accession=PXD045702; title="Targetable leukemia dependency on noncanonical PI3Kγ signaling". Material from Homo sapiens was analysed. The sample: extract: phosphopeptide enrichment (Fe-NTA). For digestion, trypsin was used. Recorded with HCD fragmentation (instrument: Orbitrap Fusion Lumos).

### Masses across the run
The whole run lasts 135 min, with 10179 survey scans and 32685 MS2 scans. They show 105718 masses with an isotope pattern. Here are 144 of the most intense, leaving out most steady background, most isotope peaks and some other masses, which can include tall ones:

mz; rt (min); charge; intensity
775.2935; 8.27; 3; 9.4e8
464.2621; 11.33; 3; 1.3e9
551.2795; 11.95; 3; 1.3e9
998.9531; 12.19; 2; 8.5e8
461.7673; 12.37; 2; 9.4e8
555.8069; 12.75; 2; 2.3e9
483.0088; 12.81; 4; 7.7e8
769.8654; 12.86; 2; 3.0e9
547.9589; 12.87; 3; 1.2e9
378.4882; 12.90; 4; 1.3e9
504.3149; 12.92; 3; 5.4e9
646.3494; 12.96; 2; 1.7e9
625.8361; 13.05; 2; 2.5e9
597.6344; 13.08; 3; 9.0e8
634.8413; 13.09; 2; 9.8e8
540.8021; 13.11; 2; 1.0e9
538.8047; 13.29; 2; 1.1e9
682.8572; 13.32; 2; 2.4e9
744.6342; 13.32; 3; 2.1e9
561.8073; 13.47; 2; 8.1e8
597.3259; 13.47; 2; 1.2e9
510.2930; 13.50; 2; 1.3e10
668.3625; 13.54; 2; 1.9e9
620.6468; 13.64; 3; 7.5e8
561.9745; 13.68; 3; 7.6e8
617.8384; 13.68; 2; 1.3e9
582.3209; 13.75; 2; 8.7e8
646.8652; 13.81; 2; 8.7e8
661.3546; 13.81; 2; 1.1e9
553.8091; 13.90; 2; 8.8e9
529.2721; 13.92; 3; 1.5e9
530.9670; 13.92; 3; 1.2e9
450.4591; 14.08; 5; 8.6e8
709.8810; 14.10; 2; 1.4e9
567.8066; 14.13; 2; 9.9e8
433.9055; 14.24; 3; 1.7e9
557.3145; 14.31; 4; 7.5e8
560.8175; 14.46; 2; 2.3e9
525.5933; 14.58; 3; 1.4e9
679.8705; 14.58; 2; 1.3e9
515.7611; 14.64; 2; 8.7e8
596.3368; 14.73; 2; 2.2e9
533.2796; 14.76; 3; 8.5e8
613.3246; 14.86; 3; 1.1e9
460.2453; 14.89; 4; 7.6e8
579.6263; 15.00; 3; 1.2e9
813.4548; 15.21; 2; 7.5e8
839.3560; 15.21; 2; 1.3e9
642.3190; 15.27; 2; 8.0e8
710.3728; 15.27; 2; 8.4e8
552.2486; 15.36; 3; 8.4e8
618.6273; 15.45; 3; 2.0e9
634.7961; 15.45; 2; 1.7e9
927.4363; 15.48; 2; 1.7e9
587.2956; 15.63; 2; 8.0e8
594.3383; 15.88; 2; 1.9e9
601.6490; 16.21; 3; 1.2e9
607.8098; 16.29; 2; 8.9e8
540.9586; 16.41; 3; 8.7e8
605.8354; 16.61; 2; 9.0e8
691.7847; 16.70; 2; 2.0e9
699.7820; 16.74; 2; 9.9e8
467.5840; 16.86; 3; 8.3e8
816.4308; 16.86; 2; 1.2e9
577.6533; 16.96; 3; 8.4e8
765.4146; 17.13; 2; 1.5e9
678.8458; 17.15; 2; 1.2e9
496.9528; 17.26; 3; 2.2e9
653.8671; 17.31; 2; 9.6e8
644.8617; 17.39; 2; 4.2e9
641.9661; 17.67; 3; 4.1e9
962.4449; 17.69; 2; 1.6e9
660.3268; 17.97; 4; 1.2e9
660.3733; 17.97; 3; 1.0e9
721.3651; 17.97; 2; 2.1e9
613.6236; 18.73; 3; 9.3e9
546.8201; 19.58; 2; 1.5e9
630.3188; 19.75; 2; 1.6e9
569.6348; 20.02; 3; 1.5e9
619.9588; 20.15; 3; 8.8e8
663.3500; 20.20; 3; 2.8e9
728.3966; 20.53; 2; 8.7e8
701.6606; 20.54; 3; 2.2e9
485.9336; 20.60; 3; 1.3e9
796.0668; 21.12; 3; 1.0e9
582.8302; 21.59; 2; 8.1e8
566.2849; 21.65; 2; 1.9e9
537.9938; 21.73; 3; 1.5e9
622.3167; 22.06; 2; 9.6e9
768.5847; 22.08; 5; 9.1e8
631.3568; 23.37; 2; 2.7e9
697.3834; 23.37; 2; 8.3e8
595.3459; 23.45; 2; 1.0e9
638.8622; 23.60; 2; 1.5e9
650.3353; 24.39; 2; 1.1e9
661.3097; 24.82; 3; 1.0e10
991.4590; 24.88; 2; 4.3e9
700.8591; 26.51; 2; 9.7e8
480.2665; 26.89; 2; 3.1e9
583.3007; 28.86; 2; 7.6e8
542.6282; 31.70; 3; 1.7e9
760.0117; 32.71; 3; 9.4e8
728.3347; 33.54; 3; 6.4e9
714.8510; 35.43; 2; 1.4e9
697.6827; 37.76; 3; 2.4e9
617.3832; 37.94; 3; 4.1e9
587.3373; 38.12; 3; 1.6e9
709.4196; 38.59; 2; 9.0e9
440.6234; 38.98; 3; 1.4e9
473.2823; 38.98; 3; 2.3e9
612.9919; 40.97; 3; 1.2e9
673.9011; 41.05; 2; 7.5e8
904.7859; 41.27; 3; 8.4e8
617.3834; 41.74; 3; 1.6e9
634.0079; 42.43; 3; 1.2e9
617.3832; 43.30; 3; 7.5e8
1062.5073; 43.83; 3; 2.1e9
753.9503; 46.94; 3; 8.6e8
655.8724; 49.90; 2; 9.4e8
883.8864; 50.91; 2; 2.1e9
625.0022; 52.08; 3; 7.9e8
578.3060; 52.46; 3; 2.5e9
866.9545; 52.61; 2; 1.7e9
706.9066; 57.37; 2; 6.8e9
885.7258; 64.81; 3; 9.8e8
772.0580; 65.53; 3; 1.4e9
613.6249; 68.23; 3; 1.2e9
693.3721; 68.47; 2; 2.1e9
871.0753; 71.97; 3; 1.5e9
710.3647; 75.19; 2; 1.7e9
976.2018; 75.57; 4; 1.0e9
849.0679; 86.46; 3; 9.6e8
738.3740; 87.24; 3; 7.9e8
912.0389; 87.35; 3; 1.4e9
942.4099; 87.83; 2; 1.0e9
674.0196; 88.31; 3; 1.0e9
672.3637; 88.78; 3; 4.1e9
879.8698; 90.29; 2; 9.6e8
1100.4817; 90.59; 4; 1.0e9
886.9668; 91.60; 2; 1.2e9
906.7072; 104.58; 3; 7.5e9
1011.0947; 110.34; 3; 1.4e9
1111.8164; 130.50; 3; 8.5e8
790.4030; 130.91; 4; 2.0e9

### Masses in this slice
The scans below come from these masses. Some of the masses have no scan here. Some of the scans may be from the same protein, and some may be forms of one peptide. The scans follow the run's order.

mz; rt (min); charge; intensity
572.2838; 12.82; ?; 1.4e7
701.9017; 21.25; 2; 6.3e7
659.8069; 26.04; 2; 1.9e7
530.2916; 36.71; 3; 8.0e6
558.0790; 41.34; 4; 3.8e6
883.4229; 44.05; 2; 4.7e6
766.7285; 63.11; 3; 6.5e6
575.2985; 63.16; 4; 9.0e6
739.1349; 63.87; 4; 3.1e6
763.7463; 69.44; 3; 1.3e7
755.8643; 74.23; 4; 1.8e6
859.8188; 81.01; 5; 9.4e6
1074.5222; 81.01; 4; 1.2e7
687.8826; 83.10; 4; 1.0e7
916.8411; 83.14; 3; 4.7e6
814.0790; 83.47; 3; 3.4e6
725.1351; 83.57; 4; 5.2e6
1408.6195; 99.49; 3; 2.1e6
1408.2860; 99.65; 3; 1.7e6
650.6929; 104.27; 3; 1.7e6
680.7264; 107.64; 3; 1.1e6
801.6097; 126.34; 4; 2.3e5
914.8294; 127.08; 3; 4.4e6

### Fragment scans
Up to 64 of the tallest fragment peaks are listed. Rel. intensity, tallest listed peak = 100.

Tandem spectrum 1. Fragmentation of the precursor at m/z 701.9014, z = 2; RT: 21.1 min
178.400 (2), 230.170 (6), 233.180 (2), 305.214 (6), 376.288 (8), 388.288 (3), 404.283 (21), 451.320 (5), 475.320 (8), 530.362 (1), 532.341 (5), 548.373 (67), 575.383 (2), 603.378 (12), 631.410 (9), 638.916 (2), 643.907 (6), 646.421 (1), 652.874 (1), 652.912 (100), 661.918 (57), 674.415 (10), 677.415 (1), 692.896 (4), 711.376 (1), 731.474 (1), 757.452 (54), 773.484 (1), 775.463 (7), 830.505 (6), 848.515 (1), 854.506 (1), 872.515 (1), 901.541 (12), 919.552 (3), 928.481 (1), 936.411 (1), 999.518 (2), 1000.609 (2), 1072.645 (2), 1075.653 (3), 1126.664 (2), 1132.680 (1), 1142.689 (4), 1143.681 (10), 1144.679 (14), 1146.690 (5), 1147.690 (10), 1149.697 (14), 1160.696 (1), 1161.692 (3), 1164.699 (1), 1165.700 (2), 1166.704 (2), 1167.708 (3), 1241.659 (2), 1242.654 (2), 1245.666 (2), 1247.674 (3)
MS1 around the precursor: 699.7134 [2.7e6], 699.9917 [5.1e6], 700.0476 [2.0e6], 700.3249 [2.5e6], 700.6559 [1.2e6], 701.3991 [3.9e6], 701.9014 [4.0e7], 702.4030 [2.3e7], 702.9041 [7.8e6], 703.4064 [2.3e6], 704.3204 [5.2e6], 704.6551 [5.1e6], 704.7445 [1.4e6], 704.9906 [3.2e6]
Proposed peptides:
#1 [TMTpro]-VAGAAT[Phospho]PK[TMTpro] (0.99)
Labelled peaks: 305.214 = cleaved tag; 376.288 = a1; 404.283 = b1; 451.320 = y1; 475.320 = b2; 530.362 = y2-H2O; 532.341 = b3; 548.373 = y2; 575.383 = a4; 603.378 = b4; 631.410 = y3-H3PO4; 646.421 = a5; 652.912 = parent-H3PO4++; 674.415 = b5; 692.896 = parent-H2O++; 711.376 = y3-H2O; 757.452 = b6-H3PO4; 773.484 = y5-H3PO4; 830.505 = y6-H3PO4; 854.506 = b7-H3PO4; 901.541 = y7-H3PO4; 928.481 = y6; 999.518 = y7

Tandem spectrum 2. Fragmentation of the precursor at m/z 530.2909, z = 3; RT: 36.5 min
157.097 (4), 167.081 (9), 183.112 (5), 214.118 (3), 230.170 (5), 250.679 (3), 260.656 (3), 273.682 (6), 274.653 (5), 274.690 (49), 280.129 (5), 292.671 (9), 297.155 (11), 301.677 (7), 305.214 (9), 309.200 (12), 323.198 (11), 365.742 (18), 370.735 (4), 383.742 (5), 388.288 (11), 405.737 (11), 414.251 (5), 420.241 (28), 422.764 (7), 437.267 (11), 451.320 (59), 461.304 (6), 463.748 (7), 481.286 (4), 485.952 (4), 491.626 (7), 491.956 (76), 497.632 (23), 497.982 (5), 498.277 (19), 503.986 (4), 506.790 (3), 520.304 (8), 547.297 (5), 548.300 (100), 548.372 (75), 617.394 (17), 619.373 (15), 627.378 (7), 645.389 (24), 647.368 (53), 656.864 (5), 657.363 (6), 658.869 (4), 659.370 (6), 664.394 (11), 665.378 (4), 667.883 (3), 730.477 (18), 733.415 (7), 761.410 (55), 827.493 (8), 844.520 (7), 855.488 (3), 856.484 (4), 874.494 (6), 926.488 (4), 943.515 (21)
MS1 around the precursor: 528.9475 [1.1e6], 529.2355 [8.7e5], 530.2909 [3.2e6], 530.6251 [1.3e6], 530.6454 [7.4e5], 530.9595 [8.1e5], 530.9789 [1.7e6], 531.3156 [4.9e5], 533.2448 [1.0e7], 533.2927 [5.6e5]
Proposed peptides:
#1 [TMTpro]-DQVNLS[Phospho]PK[TMTpro] (0.99)
Labelled peaks: 214.118 = int. VN; 274.690 = y2++; 305.214 = cleaved tag; 309.200 = y3-H3PO4++; 365.742 = y4-H3PO4++; 420.241 = b1; 422.764 = y5-H3PO4++; 451.320 = y1; 497.632 = parent-H3PO4+++; 520.304 = a2; 548.300 = b2; 548.372 = y2; 617.394 = y3-H3PO4; 619.373 = a3; 647.368 = b3; 730.477 = y4-H3PO4; 733.415 = a4; 761.410 = b4; 844.520 = y5-H3PO4; 856.484 = b5-H2O; 874.494 = b5; 943.515 = b6-H3PO4

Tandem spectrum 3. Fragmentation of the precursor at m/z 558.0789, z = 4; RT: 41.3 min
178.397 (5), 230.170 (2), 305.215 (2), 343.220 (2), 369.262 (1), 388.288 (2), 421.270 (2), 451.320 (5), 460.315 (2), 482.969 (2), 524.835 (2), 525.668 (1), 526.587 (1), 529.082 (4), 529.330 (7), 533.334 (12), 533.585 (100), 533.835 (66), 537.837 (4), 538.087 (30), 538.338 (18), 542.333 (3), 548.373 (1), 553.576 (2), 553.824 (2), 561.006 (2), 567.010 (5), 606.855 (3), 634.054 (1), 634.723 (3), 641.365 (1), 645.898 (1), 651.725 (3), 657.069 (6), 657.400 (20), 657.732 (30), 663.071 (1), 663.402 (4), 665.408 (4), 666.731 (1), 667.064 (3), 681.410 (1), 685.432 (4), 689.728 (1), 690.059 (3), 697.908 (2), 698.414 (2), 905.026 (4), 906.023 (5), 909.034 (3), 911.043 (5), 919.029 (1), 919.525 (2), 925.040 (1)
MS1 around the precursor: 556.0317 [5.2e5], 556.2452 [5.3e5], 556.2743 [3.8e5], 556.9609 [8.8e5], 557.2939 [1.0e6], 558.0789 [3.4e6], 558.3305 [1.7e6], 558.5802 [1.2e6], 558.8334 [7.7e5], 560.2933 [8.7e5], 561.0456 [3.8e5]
Proposed peptides:
#1 [TMTpro]-K[TMTpro]LS[Phospho]ELERPHK[TMTpro] (0.99)
Labelled peaks: 305.215 = cleaved tag; 343.220 = y3++; 369.262 = b1++; 421.270 = y4++; 451.320 = y1; 460.315 = b3-H3PO4++; 524.835 = b4-H3PO4++; 533.585 = parent-H3PO4++++; 533.835 = parent-H3PO4++++ isotope; 542.333 = y6++; 553.576 = parent-H2O++++; 553.824 = parent-NH3++++; 606.855 = y7++; 641.365 = y8-H3PO4++; 645.898 = b6-H3PO4++; 685.432 = y3; 697.908 = y9-H3PO4++; 698.414 = y9-H3PO4++ isotope

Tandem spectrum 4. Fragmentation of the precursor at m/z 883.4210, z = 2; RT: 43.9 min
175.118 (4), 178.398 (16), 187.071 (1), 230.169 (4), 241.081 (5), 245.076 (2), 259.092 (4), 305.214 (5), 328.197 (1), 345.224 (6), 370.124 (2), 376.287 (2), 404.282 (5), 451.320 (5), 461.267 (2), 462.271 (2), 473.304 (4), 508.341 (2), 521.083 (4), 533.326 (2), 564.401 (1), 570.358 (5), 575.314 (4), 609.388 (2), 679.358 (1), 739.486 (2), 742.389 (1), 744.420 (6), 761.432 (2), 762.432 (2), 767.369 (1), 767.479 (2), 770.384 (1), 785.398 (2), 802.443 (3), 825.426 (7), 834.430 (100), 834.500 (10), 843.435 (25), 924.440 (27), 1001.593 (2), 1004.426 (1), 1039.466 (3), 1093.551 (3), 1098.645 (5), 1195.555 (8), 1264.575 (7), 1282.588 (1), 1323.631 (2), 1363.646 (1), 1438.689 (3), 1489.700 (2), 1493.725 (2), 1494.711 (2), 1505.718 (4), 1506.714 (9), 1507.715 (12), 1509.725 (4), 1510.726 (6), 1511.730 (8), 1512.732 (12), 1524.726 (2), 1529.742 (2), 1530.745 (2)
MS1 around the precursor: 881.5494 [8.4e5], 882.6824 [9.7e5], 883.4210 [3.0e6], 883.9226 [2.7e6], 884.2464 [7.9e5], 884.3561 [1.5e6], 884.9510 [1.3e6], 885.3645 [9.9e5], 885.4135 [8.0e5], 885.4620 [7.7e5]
Proposed peptides:
#1 [TMTpro]-VS[Phospho]GVDGYETEGIR (0.99)
Labelled peaks: 175.118 = y1; 187.071 = int. EG; 305.214 = cleaved tag; 328.197 = y3-NH3; 345.224 = y3; 376.287 = a1; 404.282 = b1; 473.304 = b2-H3PO4; 575.314 = y5; 744.420 = b5-H3PO4; 834.430 = parent-H3PO4++; 924.440 = y8; 1039.466 = y9; 1093.551 = b8-H3PO4; 1195.555 = y11; 1264.575 = y12-H3PO4; 1323.631 = b10-H3PO4

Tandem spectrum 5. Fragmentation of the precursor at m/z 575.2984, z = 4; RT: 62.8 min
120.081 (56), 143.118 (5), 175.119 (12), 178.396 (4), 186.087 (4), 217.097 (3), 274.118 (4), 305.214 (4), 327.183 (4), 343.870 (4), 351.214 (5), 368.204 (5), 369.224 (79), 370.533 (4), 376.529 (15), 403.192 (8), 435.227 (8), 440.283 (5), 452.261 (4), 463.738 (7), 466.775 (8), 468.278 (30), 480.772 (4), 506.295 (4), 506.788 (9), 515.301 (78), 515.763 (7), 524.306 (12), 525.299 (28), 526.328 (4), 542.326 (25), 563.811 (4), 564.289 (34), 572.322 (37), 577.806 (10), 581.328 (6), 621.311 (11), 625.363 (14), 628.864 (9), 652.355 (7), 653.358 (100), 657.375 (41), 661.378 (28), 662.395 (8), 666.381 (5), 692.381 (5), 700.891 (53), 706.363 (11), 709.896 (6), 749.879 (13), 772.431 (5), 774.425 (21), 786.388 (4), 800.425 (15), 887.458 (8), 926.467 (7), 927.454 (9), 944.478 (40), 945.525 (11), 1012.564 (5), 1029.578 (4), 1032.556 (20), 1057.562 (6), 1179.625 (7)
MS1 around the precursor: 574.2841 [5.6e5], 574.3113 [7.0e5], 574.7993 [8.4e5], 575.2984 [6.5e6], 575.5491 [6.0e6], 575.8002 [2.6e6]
Proposed peptides:
#1 [TMTpro]-YGQFSGLNPGGRPIT[Phospho]PPR (0.99)
Labelled peaks: 120.081 = imm. F; 175.119 = y1; 186.087 = int. GQ; 305.214 = cleaved tag; 351.214 = y3-H2O; 368.204 = int. PGGR; 369.224 = y3; 376.529 = y10+++; 440.283 = a1; 452.261 = y4-H3PO4; 466.775 = y9-H3PO4++; 468.278 = b1; 515.301 = y10-H3PO4++; 515.763 = y9++; 525.299 = b2; 564.289 = y10++; 572.322 = y11-H3PO4++; 621.311 = y11++; 625.363 = a3; 628.864 = y12-H3PO4++; 653.358 = b3; 657.375 = y13-H3PO4++; 662.395 = y6-H3PO4; 700.891 = y14-H3PO4++; 706.363 = y13++; 749.879 = y14++; 772.431 = a4; 774.425 = y15-H3PO4++; 800.425 = b4; 887.458 = b5; 926.467 = b6-H2O; 927.454 = b6-NH3; 944.478 = b6; 1057.562 = b7

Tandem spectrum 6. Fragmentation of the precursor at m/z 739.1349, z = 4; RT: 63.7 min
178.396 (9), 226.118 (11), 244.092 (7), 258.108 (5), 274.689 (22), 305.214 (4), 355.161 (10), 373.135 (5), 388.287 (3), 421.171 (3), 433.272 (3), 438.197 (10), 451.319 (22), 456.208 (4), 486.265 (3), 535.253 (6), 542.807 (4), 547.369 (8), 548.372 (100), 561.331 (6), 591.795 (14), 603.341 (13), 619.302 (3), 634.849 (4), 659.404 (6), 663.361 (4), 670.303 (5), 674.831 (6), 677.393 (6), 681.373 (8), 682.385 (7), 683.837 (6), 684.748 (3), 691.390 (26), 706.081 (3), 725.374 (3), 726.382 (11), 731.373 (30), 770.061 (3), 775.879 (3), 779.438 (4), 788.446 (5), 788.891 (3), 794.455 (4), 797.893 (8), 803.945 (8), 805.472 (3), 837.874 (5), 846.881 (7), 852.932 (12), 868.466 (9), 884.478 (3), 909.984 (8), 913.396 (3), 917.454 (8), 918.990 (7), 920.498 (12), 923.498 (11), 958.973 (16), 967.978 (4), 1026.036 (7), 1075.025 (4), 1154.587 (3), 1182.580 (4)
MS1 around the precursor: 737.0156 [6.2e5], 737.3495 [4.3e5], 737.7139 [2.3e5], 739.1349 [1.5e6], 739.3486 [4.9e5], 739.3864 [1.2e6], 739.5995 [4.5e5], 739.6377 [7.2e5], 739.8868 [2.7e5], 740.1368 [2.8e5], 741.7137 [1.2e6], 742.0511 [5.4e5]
Proposed peptides:
#1 [TMTpro]-ASAS[Phospho]PDRIPSLPQETVDQEPK[TMTpro] (0.90)
#2 [TMTpro]-AS[Phospho]ASPDRIPSLPQETVDQEPK[TMTpro] (0.10)
Labelled peaks (top candidate): 226.118 = int. PQ; 244.092 = int. DQ; 258.108 = int. QE; 274.689 = y2++; 305.214 = cleaved tag; 355.161 = int. PQE; 373.135 = int. DQE; 451.319 = y1; 456.208 = int. PQET; 486.265 = b7-H3PO4++; 535.253 = b7++; 542.807 = b8-H3PO4++; 548.372 = y2; 591.795 = b8++; 603.341 = b4-H3PO4; 634.849 = b10-H3PO4++; 659.404 = y3-H2O; 670.303 = int. PQETVD; 674.831 = b10-H2O++; 683.837 = b10++; 691.390 = b11-H3PO4++; 731.373 = b11-H2O++; 788.446 = y4-NH3; 803.945 = b13-H3PO4++; 805.472 = y4; 852.932 = b13++; 868.466 = b14-H3PO4++; 913.396 = b6; 917.454 = b14++; 918.990 = b15-H3PO4++; 920.498 = y5; 958.973 = b15-H2O++; 967.978 = b15++; 1026.036 = b17-H3PO4++; 1075.025 = b17++; 1154.587 = b19-H3PO4++; 1182.580 = b8

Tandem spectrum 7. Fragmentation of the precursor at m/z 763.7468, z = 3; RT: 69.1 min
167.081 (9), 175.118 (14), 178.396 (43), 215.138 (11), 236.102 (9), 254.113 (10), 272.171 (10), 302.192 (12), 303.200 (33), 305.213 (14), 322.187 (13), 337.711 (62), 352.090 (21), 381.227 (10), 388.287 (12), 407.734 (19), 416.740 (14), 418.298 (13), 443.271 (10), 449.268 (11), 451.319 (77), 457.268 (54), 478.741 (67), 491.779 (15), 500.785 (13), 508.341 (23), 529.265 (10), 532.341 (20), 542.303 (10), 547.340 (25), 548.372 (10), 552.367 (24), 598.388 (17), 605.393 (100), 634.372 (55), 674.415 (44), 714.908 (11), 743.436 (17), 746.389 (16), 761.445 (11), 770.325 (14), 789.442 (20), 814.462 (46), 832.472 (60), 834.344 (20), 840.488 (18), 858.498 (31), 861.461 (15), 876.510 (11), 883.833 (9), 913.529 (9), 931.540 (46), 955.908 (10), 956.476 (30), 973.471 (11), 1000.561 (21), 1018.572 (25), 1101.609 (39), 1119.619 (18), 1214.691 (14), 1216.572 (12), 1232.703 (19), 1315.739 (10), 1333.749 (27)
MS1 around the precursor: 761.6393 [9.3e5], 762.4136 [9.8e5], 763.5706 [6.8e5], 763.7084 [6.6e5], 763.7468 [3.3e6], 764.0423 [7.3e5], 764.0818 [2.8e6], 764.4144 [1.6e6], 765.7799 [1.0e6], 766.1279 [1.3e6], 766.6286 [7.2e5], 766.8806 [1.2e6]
Proposed peptides:
#1 [TMTpro]-LESPTVSTLTPSS[Phospho]PGK[TMTpro] (0.98)
Labelled peaks: 215.138 = int. TL; 303.200 = y3++; 305.213 = cleaved tag; 337.711 = y4-H3PO4++; 352.090 = int. PSS[Phospho]; 381.227 = y5-H3PO4++; 418.298 = b1; 451.319 = y1; 478.741 = y6++; 508.341 = y2; 529.265 = y7++; 547.340 = b2; 605.393 = y3; 634.372 = b3; 674.415 = y4-H3PO4; 761.445 = y5-H3PO4; 814.462 = b5-H2O; 832.472 = b5; 858.498 = y6-H3PO4; 913.529 = b6-H2O; 931.540 = b6; 956.476 = y6; 1000.561 = b7-H2O; 1018.572 = b7; 1101.609 = b8-H2O; 1119.619 = b8; 1214.691 = b9-H2O; 1232.703 = b9; 1315.739 = b10-H2O; 1333.749 = b10

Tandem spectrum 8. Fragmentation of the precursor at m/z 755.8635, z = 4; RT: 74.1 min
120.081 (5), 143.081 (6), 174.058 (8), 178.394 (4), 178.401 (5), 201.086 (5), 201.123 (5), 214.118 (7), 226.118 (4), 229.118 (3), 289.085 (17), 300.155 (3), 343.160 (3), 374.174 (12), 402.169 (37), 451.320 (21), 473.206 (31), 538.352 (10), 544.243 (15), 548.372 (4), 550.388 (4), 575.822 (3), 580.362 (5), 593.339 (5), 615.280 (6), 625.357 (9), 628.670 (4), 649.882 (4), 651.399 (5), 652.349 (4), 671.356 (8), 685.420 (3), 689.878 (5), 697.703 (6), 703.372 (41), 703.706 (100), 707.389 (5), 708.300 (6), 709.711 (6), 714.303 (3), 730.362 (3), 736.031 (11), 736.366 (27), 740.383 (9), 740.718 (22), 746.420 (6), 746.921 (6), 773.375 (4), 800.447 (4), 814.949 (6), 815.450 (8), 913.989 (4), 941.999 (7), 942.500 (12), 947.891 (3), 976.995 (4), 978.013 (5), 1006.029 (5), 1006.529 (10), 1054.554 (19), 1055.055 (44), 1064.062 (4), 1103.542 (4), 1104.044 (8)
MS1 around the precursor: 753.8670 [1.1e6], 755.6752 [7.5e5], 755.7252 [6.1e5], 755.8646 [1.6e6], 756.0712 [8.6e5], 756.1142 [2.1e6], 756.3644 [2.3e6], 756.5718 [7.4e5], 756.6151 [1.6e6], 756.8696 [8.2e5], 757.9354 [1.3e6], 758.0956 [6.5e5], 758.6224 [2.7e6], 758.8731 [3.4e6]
Proposed peptides:
#1 [Acetyl]-MDLAAAAEPGAGS[Phospho]QHLEVRDEVAEK[TMTpro] (0.99)
Labelled peaks: 174.058 = b1; 214.118 = int. AAA; 226.118 = int. PGA; 289.085 = b2; 300.155 = int. DLA; 343.160 = int. AAAE; 374.174 = a3; 402.169 = b3; 451.320 = y1; 473.206 = b4; 544.243 = b5; 575.822 = y7++; 580.362 = y2; 615.280 = b6; 625.357 = y8++; 651.399 = y3; 689.878 = y9++; 736.031 = y17+++; 736.366 = y17+++ isotope; 746.420 = y10++; 746.921 = y10++ isotope; 814.949 = y11++; 815.450 = y11++ isotope; 941.999 = y14-H3PO4++; 942.500 = y14-H3PO4++ isotope; 1006.029 = y16-H3PO4++; 1006.529 = y16-H3PO4++ isotope; 1054.554 = y17-H3PO4++; 1055.055 = y17-H3PO4++ isotope; 1103.542 = y17++; 1104.044 = y17++ isotope

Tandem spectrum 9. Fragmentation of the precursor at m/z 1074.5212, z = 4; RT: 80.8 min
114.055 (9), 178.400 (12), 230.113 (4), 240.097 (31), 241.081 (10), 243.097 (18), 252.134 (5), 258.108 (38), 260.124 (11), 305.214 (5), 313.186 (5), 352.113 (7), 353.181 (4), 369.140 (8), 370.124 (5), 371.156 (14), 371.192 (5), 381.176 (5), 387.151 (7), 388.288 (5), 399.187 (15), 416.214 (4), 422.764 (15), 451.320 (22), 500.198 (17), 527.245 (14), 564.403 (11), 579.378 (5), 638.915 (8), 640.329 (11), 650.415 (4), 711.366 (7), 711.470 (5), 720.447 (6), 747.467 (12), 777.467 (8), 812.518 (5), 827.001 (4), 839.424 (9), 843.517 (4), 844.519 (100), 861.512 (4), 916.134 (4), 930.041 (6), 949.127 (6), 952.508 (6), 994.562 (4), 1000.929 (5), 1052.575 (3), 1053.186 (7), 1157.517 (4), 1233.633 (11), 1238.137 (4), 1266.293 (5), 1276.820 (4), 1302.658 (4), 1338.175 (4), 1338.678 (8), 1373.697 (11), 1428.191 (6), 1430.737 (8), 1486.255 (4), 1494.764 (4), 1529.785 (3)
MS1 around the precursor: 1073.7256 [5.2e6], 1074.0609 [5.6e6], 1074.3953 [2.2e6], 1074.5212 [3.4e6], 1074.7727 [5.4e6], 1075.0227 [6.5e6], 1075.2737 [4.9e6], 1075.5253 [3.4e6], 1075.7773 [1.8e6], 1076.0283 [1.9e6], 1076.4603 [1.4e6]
Proposed peptides:
#1 [Acetyl]-AEQEPTAEQLAQIAAENEEDEHS[Phospho]VNYK[TMTpro]PPAQK[TMTpro] (0.99)
Labelled peaks: 114.055 = b1; 230.113 = int. EQ-CO; 240.097 = int. EQ-H2O; 243.097 = b2; 258.108 = int. EQ; 305.214 = cleaved tag; 313.186 = int. QLA; 353.181 = int. EQL-H2O; 369.140 = int. EQE-H2O; 371.156 = b3; 371.192 = int. EQL; 387.151 = int. EQE; 399.187 = int. EPTA; 422.764 = y5++; 451.320 = y1; 500.198 = b4; 527.245 = int. PTAEQ; 579.378 = y2; 638.915 = y6++; 640.329 = int. PTAEQL; 650.415 = y3; 720.447 = y7++; 747.467 = y4; 777.467 = y8++; 827.001 = y9++; 844.519 = y5; 861.512 = y10-H3PO4++; 930.041 = y11-H3PO4++; 994.562 = y12-H3PO4++; 1238.137 = y16-H3PO4++; 1276.820 = y6; 1302.658 = y17-H3PO4++; 1338.175 = y18-H3PO4++; 1338.678 = y18-H3PO4++ isotope; 1373.697 = y19-H3PO4++; 1529.785 = y22-H3PO4++

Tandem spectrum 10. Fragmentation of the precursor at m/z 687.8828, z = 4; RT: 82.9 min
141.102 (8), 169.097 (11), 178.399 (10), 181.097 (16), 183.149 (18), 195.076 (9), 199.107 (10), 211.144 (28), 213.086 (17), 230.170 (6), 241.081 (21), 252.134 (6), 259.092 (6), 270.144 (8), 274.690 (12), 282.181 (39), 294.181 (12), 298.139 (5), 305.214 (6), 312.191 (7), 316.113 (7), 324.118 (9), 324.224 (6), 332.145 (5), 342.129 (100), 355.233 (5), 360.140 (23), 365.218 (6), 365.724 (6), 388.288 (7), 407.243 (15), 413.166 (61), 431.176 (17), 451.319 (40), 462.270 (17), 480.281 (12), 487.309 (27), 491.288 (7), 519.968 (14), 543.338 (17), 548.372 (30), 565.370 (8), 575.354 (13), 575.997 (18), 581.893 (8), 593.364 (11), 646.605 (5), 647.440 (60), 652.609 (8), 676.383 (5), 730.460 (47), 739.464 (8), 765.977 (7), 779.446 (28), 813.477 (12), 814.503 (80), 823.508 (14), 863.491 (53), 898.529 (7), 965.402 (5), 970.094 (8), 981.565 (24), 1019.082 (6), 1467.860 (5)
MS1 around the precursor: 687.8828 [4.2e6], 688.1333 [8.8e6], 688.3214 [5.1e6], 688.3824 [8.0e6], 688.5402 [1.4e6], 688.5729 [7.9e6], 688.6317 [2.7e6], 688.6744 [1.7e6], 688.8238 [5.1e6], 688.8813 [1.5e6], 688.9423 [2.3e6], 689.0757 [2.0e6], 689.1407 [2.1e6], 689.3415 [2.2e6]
Proposed peptides:
#1 [Acetyl]-SETAPLAPTIPAPAEK[TMTpro]T[Phospho]PVK[TMTpro] (0.98)
Labelled peaks: 141.102 = int. AP-CO; 169.097 = int. AP; 181.097 = int. PT-H2O; 183.149 = int. PL-CO; 199.107 = int. PT; 211.144 = int. PL; 241.081 = b2-H2O; 252.134 = int. TAP-H2O; 259.092 = b2; 270.144 = int. TAP; 282.181 = int. APL; 294.181 = int. PTI-H2O; 298.139 = int. PAE; 305.214 = cleaved tag; 312.191 = int. PTI; 324.224 = y3++; 332.145 = a3; 342.129 = b3-H2O; 360.140 = b3; 413.166 = b4-H2O; 431.176 = b4; 451.319 = y1; 480.281 = int. PLAPT; 519.968 = y8+++; 575.997 = y10+++; 581.893 = y5-H3PO4++; 593.364 = int. PLAPTI; 647.440 = y3; 730.460 = y8-H3PO4++; 765.977 = y9-H3PO4++; 779.446 = y8++; 814.503 = y10-H3PO4++; 863.491 = y10++; 898.529 = int. PAPAEK[TMTpro]; 970.094 = y13-H3PO4++; 1019.082 = y13++

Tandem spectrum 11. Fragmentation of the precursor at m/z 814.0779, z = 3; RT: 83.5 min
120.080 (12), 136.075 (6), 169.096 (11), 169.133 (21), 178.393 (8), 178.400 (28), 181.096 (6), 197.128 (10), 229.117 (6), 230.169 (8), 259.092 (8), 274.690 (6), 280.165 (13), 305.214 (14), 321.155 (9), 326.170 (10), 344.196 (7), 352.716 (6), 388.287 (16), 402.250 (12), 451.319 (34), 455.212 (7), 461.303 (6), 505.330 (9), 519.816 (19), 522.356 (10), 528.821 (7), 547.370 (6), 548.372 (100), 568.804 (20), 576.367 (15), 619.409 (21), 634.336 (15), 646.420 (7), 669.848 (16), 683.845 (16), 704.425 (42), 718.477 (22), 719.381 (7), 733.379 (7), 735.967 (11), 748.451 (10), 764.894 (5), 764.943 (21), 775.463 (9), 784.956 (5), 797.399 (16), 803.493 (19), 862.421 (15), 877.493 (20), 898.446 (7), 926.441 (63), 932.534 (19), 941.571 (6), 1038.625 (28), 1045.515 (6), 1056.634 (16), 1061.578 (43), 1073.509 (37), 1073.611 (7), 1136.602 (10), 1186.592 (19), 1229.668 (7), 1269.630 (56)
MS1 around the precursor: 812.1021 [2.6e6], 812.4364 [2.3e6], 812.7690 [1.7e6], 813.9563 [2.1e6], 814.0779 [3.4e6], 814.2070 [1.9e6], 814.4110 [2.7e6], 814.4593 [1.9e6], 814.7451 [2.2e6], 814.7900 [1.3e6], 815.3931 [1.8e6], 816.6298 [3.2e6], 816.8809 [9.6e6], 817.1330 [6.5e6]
Proposed peptides:
#1 [TMTpro]-AEEYEFLT[Phospho]PVEEAPK[TMTpro] (0.99)
Labelled peaks: 120.080 = imm. F; 136.075 = imm. Y; 274.690 = y2++; 305.214 = cleaved tag; 326.170 = int. PVE; 451.319 = y1; 455.212 = int. PVEE; 548.372 = y2; 619.409 = y3; 634.336 = b3; 748.451 = y4; 797.399 = b4; 877.493 = y5; 898.446 = a5; 926.441 = b5; 1045.515 = a6; 1073.509 = b6; 1073.611 = y7; 1186.592 = b7; 1269.630 = b8-H3PO4

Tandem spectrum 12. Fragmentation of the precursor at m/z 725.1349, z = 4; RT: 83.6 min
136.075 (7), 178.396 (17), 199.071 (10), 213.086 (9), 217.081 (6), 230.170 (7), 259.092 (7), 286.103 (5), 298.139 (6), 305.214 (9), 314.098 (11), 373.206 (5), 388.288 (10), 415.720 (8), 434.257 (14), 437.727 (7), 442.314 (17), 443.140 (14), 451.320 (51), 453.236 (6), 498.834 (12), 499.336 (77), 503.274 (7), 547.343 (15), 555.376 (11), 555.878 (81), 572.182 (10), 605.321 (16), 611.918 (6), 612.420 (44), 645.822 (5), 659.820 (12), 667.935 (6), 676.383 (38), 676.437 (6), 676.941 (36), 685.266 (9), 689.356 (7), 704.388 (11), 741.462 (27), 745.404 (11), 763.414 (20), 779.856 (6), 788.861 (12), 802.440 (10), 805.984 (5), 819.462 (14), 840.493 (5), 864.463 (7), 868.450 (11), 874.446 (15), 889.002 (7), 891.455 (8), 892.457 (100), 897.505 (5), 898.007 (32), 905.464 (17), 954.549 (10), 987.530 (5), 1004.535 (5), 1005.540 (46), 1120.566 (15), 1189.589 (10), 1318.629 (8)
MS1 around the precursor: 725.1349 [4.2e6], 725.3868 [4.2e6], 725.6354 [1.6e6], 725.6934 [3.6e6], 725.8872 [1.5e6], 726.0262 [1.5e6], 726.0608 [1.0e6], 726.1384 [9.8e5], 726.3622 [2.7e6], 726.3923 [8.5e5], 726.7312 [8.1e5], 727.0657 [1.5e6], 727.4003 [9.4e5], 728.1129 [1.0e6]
Proposed peptides:
#1 [TMTpro]-EIESEIDS[Phospho]EEELINK[TMTpro]K[TMTpro] (0.99)
Labelled peaks: 199.071 = int. ES-H2O; 217.081 = int. ES; 259.092 = int. EE; 305.214 = cleaved tag; 434.257 = b1; 442.314 = y2++; 451.320 = y1; 499.336 = y3++; 547.343 = b2; 555.878 = y4++; 612.420 = y5++; 667.935 = y6-H2O++; 676.383 = b3; 676.941 = y6++; 741.462 = y7++; 745.404 = b4-H2O; 763.414 = b4; 805.984 = y8++; 840.493 = y9-H3PO4++; 864.463 = a5; 874.446 = b5-H2O; 892.457 = b5; 898.007 = y10-H3PO4++; 954.549 = y11-H3PO4++; 987.530 = b6-H2O; 1005.540 = b6; 1120.566 = b7; 1189.589 = b8-H3PO4; 1318.629 = b9-H3PO4

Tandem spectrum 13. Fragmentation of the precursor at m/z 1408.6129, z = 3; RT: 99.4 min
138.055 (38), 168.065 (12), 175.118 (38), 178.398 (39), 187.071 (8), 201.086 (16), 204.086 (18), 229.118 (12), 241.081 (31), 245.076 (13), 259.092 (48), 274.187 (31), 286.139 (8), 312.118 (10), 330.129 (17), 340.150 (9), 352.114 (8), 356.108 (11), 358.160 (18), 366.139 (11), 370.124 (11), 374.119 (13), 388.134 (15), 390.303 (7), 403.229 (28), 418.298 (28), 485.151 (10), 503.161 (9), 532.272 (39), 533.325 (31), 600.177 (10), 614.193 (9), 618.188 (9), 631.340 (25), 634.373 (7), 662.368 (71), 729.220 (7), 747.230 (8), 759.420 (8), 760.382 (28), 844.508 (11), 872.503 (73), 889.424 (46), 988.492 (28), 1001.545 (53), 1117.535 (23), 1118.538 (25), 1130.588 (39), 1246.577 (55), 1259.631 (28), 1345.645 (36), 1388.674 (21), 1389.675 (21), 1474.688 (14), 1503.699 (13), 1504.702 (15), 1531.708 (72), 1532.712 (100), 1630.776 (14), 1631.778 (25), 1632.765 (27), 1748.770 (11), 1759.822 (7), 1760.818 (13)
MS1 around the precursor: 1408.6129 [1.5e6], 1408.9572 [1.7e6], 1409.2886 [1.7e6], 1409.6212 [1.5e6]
Proposed peptides:
#1 [TMTpro]-IDEPIEEEEDEDEEEEAEEVGEVEEVEEVEEVR selected as M+1 (0.99)
Labelled peaks: 175.118 = y1; 187.071 = int. GE; 201.086 = int. EA; 229.118 = int. EV; 241.081 = int. EE-H2O; 245.076 = int. DE; 259.092 = int. EE; 274.187 = y2; 286.139 = int. EVG; 312.118 = int. EEA-H2O; 330.129 = int. EEA; 340.150 = int. EEV-H2O; 356.108 = int. EED-H2O; 358.160 = int. EEV; 370.124 = int. EEE-H2O; 374.119 = int. EED; 388.134 = int. EEE; 390.303 = a1; 403.229 = y3; 418.298 = b1; 503.161 = int. EEED; 532.272 = y4; 533.325 = b2; 631.340 = y5; 634.373 = a3; 662.368 = b3; 759.420 = b4; 760.382 = y6; 844.508 = a5; 872.503 = b5; 889.424 = y7; 988.492 = y8; 1001.545 = b6; 1117.535 = y9; 1118.538 = y9 isotope; 1130.588 = b7; 1246.577 = y10; 1259.631 = b8; 1345.645 = y11; 1388.674 = b9; 1389.675 = b9 isotope; 1474.688 = y12; 1503.699 = b10; 1504.702 = b10 isotope; 1531.708 = y13; 1532.712 = y13 isotope; 1630.776 = y14; 1631.778 = y14 isotope; 1759.822 = y15; 1760.818 = y15 isotope

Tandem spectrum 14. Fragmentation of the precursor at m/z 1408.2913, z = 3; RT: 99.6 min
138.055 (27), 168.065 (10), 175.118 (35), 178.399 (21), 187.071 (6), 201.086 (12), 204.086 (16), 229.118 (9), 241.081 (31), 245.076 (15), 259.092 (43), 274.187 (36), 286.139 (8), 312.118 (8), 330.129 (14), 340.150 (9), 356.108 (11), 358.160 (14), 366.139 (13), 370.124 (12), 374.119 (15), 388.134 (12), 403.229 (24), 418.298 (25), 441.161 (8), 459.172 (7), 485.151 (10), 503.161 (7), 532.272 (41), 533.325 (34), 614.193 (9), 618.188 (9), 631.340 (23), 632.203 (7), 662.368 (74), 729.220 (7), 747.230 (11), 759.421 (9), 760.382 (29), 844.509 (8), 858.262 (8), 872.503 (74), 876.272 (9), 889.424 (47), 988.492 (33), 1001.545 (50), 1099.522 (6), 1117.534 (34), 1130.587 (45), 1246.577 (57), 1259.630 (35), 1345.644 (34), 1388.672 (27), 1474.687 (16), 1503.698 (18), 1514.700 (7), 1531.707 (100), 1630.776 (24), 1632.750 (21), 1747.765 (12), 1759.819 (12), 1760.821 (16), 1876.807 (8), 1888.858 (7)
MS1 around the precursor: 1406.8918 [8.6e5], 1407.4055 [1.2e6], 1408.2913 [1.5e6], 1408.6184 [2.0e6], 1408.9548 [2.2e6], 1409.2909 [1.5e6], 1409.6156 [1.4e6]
Proposed peptides:
#1 [TMTpro]-IDEPIEEEEDEDEEEEAEEVGEVEEVEEVEEVR (0.99)
Labelled peaks: 175.118 = y1; 187.071 = int. GE; 201.086 = int. EA; 229.118 = int. EV; 241.081 = int. EE-H2O; 245.076 = int. DE; 259.092 = int. EE; 274.187 = y2; 286.139 = int. EVG; 312.118 = int. EEA-H2O; 330.129 = int. EEA; 340.150 = int. EEV-H2O; 356.108 = int. EED-H2O; 358.160 = int. EEV; 370.124 = int. EEE-H2O; 374.119 = int. EED; 388.134 = int. EEE; 403.229 = y3; 418.298 = b1; 459.172 = int. EEEA; 503.161 = int. EEED; 532.272 = y4; 533.325 = b2; 631.340 = y5; 662.368 = b3; 759.421 = b4; 760.382 = y6; 844.509 = a5; 872.503 = b5; 889.424 = y7; 988.492 = y8; 1001.545 = b6; 1099.522 = y9-H2O; 1117.534 = y9; 1130.587 = b7; 1246.577 = y10; 1259.630 = b8; 1345.644 = y11; 1388.672 = b9; 1474.687 = y12; 1503.698 = b10; 1531.707 = y13; 1630.776 = y14; 1632.750 = b11; 1747.765 = b12; 1759.819 = y15; 1760.821 = y15 isotope; 1876.807 = b13; 1888.858 = y16

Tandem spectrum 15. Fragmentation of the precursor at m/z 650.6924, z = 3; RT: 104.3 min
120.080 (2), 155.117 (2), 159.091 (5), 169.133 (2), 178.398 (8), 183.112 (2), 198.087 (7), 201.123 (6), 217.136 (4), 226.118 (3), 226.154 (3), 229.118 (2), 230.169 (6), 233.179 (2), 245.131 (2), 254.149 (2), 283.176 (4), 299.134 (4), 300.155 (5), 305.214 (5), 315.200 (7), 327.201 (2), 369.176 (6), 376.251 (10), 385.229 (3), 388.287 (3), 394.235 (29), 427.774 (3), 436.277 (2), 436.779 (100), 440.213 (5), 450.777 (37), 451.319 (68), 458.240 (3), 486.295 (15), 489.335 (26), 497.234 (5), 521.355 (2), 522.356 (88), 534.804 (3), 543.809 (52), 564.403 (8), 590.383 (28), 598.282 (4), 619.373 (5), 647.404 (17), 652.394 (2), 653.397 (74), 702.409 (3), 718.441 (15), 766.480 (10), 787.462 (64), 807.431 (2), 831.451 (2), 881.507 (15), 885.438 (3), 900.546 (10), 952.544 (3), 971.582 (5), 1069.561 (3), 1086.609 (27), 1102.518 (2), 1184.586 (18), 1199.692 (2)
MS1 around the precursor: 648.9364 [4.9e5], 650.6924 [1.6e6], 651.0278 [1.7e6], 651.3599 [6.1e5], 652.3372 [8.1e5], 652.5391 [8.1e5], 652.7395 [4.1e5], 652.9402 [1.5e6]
Proposed peptides:
#1 [TMTpro]-AITGAS[Phospho]LADIMAK[TMTpro] (0.99)
Labelled peaks: 201.123 = int. DI-CO; 217.136 = int. IM-CO; 229.118 = int. DI; 245.131 = int. IM; 300.155 = int. LAD; 305.214 = cleaved tag; 327.201 = y3++; 376.251 = b1; 451.319 = y1; 489.335 = b2; 522.356 = y2; 590.383 = b3; 647.404 = b4; 653.397 = y3; 718.441 = b5; 766.480 = y4; 787.462 = b6-H3PO4; 881.507 = y5; 885.438 = b6; 900.546 = b7-H3PO4; 952.544 = y6; 971.582 = b8-H3PO4; 1069.561 = b8; 1086.609 = b9-H3PO4; 1184.586 = b9; 1199.692 = b10-H3PO4

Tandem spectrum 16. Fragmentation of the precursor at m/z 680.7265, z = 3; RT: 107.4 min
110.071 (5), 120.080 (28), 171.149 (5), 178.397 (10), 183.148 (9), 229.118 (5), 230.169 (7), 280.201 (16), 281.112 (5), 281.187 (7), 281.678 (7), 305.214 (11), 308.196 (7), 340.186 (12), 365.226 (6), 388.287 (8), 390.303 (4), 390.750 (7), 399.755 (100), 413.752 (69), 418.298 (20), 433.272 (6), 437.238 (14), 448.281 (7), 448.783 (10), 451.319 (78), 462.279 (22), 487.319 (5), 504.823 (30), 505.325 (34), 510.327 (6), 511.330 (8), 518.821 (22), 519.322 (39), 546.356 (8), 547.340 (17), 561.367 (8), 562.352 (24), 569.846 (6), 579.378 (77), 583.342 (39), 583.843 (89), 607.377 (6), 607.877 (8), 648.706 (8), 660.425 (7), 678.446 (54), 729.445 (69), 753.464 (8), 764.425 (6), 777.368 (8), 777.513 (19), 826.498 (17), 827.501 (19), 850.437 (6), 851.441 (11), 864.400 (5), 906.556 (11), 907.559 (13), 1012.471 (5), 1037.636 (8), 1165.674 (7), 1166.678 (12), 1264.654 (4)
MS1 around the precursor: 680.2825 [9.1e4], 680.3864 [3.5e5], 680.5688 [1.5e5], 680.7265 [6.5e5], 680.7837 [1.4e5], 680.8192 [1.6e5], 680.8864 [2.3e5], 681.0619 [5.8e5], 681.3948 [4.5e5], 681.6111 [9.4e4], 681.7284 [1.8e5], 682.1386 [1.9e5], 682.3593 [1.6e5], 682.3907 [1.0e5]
Proposed peptides:
#1 [TMTpro]-IELS[Phospho]PPIEVVQK[TMTpro] (0.99)
Labelled peaks: 281.678 = y2-NH3++; 305.214 = cleaved tag; 308.196 = int. PPI; 340.186 = int. PIE; 390.303 = a1; 418.298 = b1; 437.238 = int. PPIE; 451.319 = y1; 510.327 = y6++; 547.340 = b2; 561.367 = y2-H2O; 562.352 = y2-NH3; 579.378 = y2; 607.377 = y8++; 607.877 = y8++ isotope; 660.425 = b3; 678.446 = y3; 729.445 = b4-H3PO4; 777.513 = y4; 826.498 = b5-H3PO4; 906.556 = y5; 1165.674 = b8-H3PO4

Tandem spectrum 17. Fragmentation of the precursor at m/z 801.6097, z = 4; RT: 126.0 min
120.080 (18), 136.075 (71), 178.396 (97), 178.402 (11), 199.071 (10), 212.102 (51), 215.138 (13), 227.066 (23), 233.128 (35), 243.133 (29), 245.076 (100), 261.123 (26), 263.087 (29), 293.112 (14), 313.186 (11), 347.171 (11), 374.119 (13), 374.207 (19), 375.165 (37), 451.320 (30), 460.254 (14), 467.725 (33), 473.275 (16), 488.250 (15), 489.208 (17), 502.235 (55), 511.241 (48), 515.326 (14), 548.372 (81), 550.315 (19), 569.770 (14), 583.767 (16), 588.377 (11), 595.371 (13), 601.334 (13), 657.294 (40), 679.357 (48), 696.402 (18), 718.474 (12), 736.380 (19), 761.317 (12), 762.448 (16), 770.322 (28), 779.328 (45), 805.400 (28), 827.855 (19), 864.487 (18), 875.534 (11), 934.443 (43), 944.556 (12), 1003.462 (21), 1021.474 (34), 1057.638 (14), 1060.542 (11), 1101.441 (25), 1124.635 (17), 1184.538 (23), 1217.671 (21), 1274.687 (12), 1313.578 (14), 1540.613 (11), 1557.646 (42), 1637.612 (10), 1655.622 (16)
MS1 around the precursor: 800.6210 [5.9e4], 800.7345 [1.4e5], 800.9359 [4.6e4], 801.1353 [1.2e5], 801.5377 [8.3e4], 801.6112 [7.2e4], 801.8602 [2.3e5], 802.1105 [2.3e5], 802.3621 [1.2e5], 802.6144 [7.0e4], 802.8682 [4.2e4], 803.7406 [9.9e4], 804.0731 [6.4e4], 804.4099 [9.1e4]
Proposed peptides:
#1 [TMTpro]-GSTEGS[Phospho]ESYEEDPYLVVNPNYLLED (0.90)
Labelled peaks: 136.075 = imm. Y; 245.076 = y2-H2O; 263.087 = y2; 313.186 = int. VVN; 374.119 = int. EED; 374.207 = int. PYL; 375.165 = int. PNY; 473.275 = int. PYLV; 488.250 = int. PNYL; 489.208 = int. NPNY; 550.315 = b3; 601.334 = int. PNYLL; 679.357 = b4; 736.380 = b5; 805.400 = b6-H3PO4; 934.443 = b7-H3PO4; 1021.474 = b8-H3PO4; 1101.441 = b8-H2O; 1184.538 = b9-H3PO4; 1313.578 = b10-H3PO4; 1540.613 = b11; 1557.646 = b12-H3PO4; 1637.612 = b12-H2O; 1655.622 = b12

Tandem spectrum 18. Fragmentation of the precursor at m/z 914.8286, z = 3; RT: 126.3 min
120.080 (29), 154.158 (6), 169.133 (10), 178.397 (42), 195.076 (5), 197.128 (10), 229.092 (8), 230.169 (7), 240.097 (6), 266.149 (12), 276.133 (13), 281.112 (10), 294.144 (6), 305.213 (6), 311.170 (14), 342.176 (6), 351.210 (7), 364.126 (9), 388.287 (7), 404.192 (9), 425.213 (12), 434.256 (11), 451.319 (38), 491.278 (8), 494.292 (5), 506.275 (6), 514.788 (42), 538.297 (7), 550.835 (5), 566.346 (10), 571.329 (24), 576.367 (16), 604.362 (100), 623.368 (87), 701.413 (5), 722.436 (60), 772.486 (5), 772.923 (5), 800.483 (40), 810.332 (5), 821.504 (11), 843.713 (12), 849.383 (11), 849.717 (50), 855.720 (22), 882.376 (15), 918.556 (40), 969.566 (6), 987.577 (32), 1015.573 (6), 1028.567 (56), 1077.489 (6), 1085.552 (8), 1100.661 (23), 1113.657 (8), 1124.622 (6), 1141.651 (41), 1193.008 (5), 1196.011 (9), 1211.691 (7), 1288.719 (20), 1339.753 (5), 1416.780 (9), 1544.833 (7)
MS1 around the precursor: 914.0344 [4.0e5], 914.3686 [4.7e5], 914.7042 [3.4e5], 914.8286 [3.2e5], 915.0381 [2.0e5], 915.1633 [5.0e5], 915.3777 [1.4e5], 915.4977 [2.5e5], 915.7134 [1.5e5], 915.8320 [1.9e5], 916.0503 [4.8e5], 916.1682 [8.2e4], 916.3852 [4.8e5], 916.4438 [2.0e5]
Proposed peptides:
#1 [TMTpro]-EGLPVNNIFQQIS[Phospho]PVVGDK[TMTpro] (0.99)
Labelled peaks: 120.080 = imm. F; 169.133 = int. PV-CO; 197.128 = int. PV; 229.092 = int. NN; 276.133 = int. FQ; 305.213 = cleaved tag; 311.170 = int. PVN; 342.176 = int. NNI; 364.126 = int. S[Phospho]PV; 404.192 = int. FQQ; 425.213 = int. PVNN; 434.256 = b1; 451.319 = y1; 491.278 = b2; 494.292 = y7-H3PO4++; 538.297 = int. PVNNI; 550.835 = y8-H3PO4++; 566.346 = y2; 576.367 = a3; 604.362 = b3; 623.368 = y3; 701.413 = b4; 722.436 = y4; 772.486 = a5; 800.483 = b5; 821.504 = y5; 918.556 = y6; 987.577 = y7-H3PO4; 1028.567 = b7; 1085.552 = y7; 1100.661 = y8-H3PO4; 1113.657 = a8; 1124.622 = b8-NH3; 1141.651 = b8; 1288.719 = b9; 1416.780 = b10; 1544.833 = b11

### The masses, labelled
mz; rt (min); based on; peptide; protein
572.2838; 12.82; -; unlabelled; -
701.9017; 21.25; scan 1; [TMTpro]-VAGAAT[Phospho]PK[TMTpro]; H1-3
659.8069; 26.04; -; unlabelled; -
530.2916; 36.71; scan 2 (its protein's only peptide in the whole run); [TMTpro]-DQVNLS[Phospho]PK[TMTpro]; SGO1 (rests on one peptide)
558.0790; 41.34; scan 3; [TMTpro]-K[TMTpro]LS[Phospho]ELERPHK[TMTpro]; ELOA
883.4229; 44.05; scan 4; [TMTpro]-VS[Phospho]GVDGYETEGIR; MCM6
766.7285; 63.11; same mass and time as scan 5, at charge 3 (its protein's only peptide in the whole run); [TMTpro]-YGQFSGLNPGGRPIT[Phospho]PPR; PPP1CA (rests on one peptide)
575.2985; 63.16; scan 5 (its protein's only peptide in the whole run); [TMTpro]-YGQFSGLNPGGRPIT[Phospho]PPR; PPP1CA (rests on one peptide)
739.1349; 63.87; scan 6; [TMTpro]-ASAS[Phospho]PDRIPSLPQETVDQEPK[TMTpro] (site uncertain); ASXL1
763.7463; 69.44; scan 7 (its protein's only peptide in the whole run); [TMTpro]-LESPTVSTLTPSS[Phospho]PGK[TMTpro]; PYCR2 (rests on one peptide)
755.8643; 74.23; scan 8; [Acetyl]-MDLAAAAEPGAGS[Phospho]QHLEVRDEVAEK[TMTpro]; MCM6
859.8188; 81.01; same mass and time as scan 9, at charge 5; [Acetyl]-AEQEPTAEQLAQIAAENEEDEHS[Phospho]VNYK[TMTpro]PPAQK[TMTpro]; ARHGDIA
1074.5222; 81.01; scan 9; [Acetyl]-AEQEPTAEQLAQIAAENEEDEHS[Phospho]VNYK[TMTpro]PPAQK[TMTpro]; ARHGDIA
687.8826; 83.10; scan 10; [Acetyl]-SETAPLAPTIPAPAEK[TMTpro]T[Phospho]PVK[TMTpro]; H1-3
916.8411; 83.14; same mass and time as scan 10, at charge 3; [Acetyl]-SETAPLAPTIPAPAEK[TMTpro]T[Phospho]PVK[TMTpro]; H1-3
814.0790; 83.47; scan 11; [TMTpro]-AEEYEFLT[Phospho]PVEEAPK[TMTpro]; ARHGDIA
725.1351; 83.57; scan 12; [TMTpro]-EIESEIDS[Phospho]EEELINK[TMTpro]K[TMTpro]; MCM6
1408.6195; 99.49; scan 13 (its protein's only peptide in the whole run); [TMTpro]-IDEPIEEEEDEDEEEEAEEVGEVEEVEEVEEVR selected as M+1; ZNF326 (rests on one peptide)
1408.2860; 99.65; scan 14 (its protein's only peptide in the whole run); [TMTpro]-IDEPIEEEEDEDEEEEAEEVGEVEEVEEVEEVR; ZNF326 (rests on one peptide)
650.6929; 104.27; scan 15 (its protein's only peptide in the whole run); [TMTpro]-AITGAS[Phospho]LADIMAK[TMTpro]; RPL24 (rests on one peptide)
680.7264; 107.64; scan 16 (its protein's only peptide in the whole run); [TMTpro]-IELS[Phospho]PPIEVVQK[TMTpro]; REST (rests on one peptide)
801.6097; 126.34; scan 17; [TMTpro]-GSTEGS[Phospho]ESYEEDPYLVVNPNYLLED; MCM6
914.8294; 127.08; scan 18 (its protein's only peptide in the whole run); [TMTpro]-EGLPVNNIFQQIS[Phospho]PVVGDK[TMTpro]; MED16 (rests on one peptide)

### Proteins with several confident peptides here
- Scans 1 and 10: 2 peptides of Histone H1.3 (H1-3, P16402). These scans cover residues 2-21 and 142-149 of its 221 residues.
- Scans 4, 8, 12 and 17: 4 peptides of DNA replication licensing factor MCM6 (MCM6, Q14566). These scans cover residues 1-25, 270-282, 755-770 and 797-821 of its 821 residues.
- Scans 9 and 11: 2 peptides of Rho GDP-dissociation inhibitor 1 (ARHGDIA, P52565). These scans cover residues 2-33 and 153-167 of its 204 residues.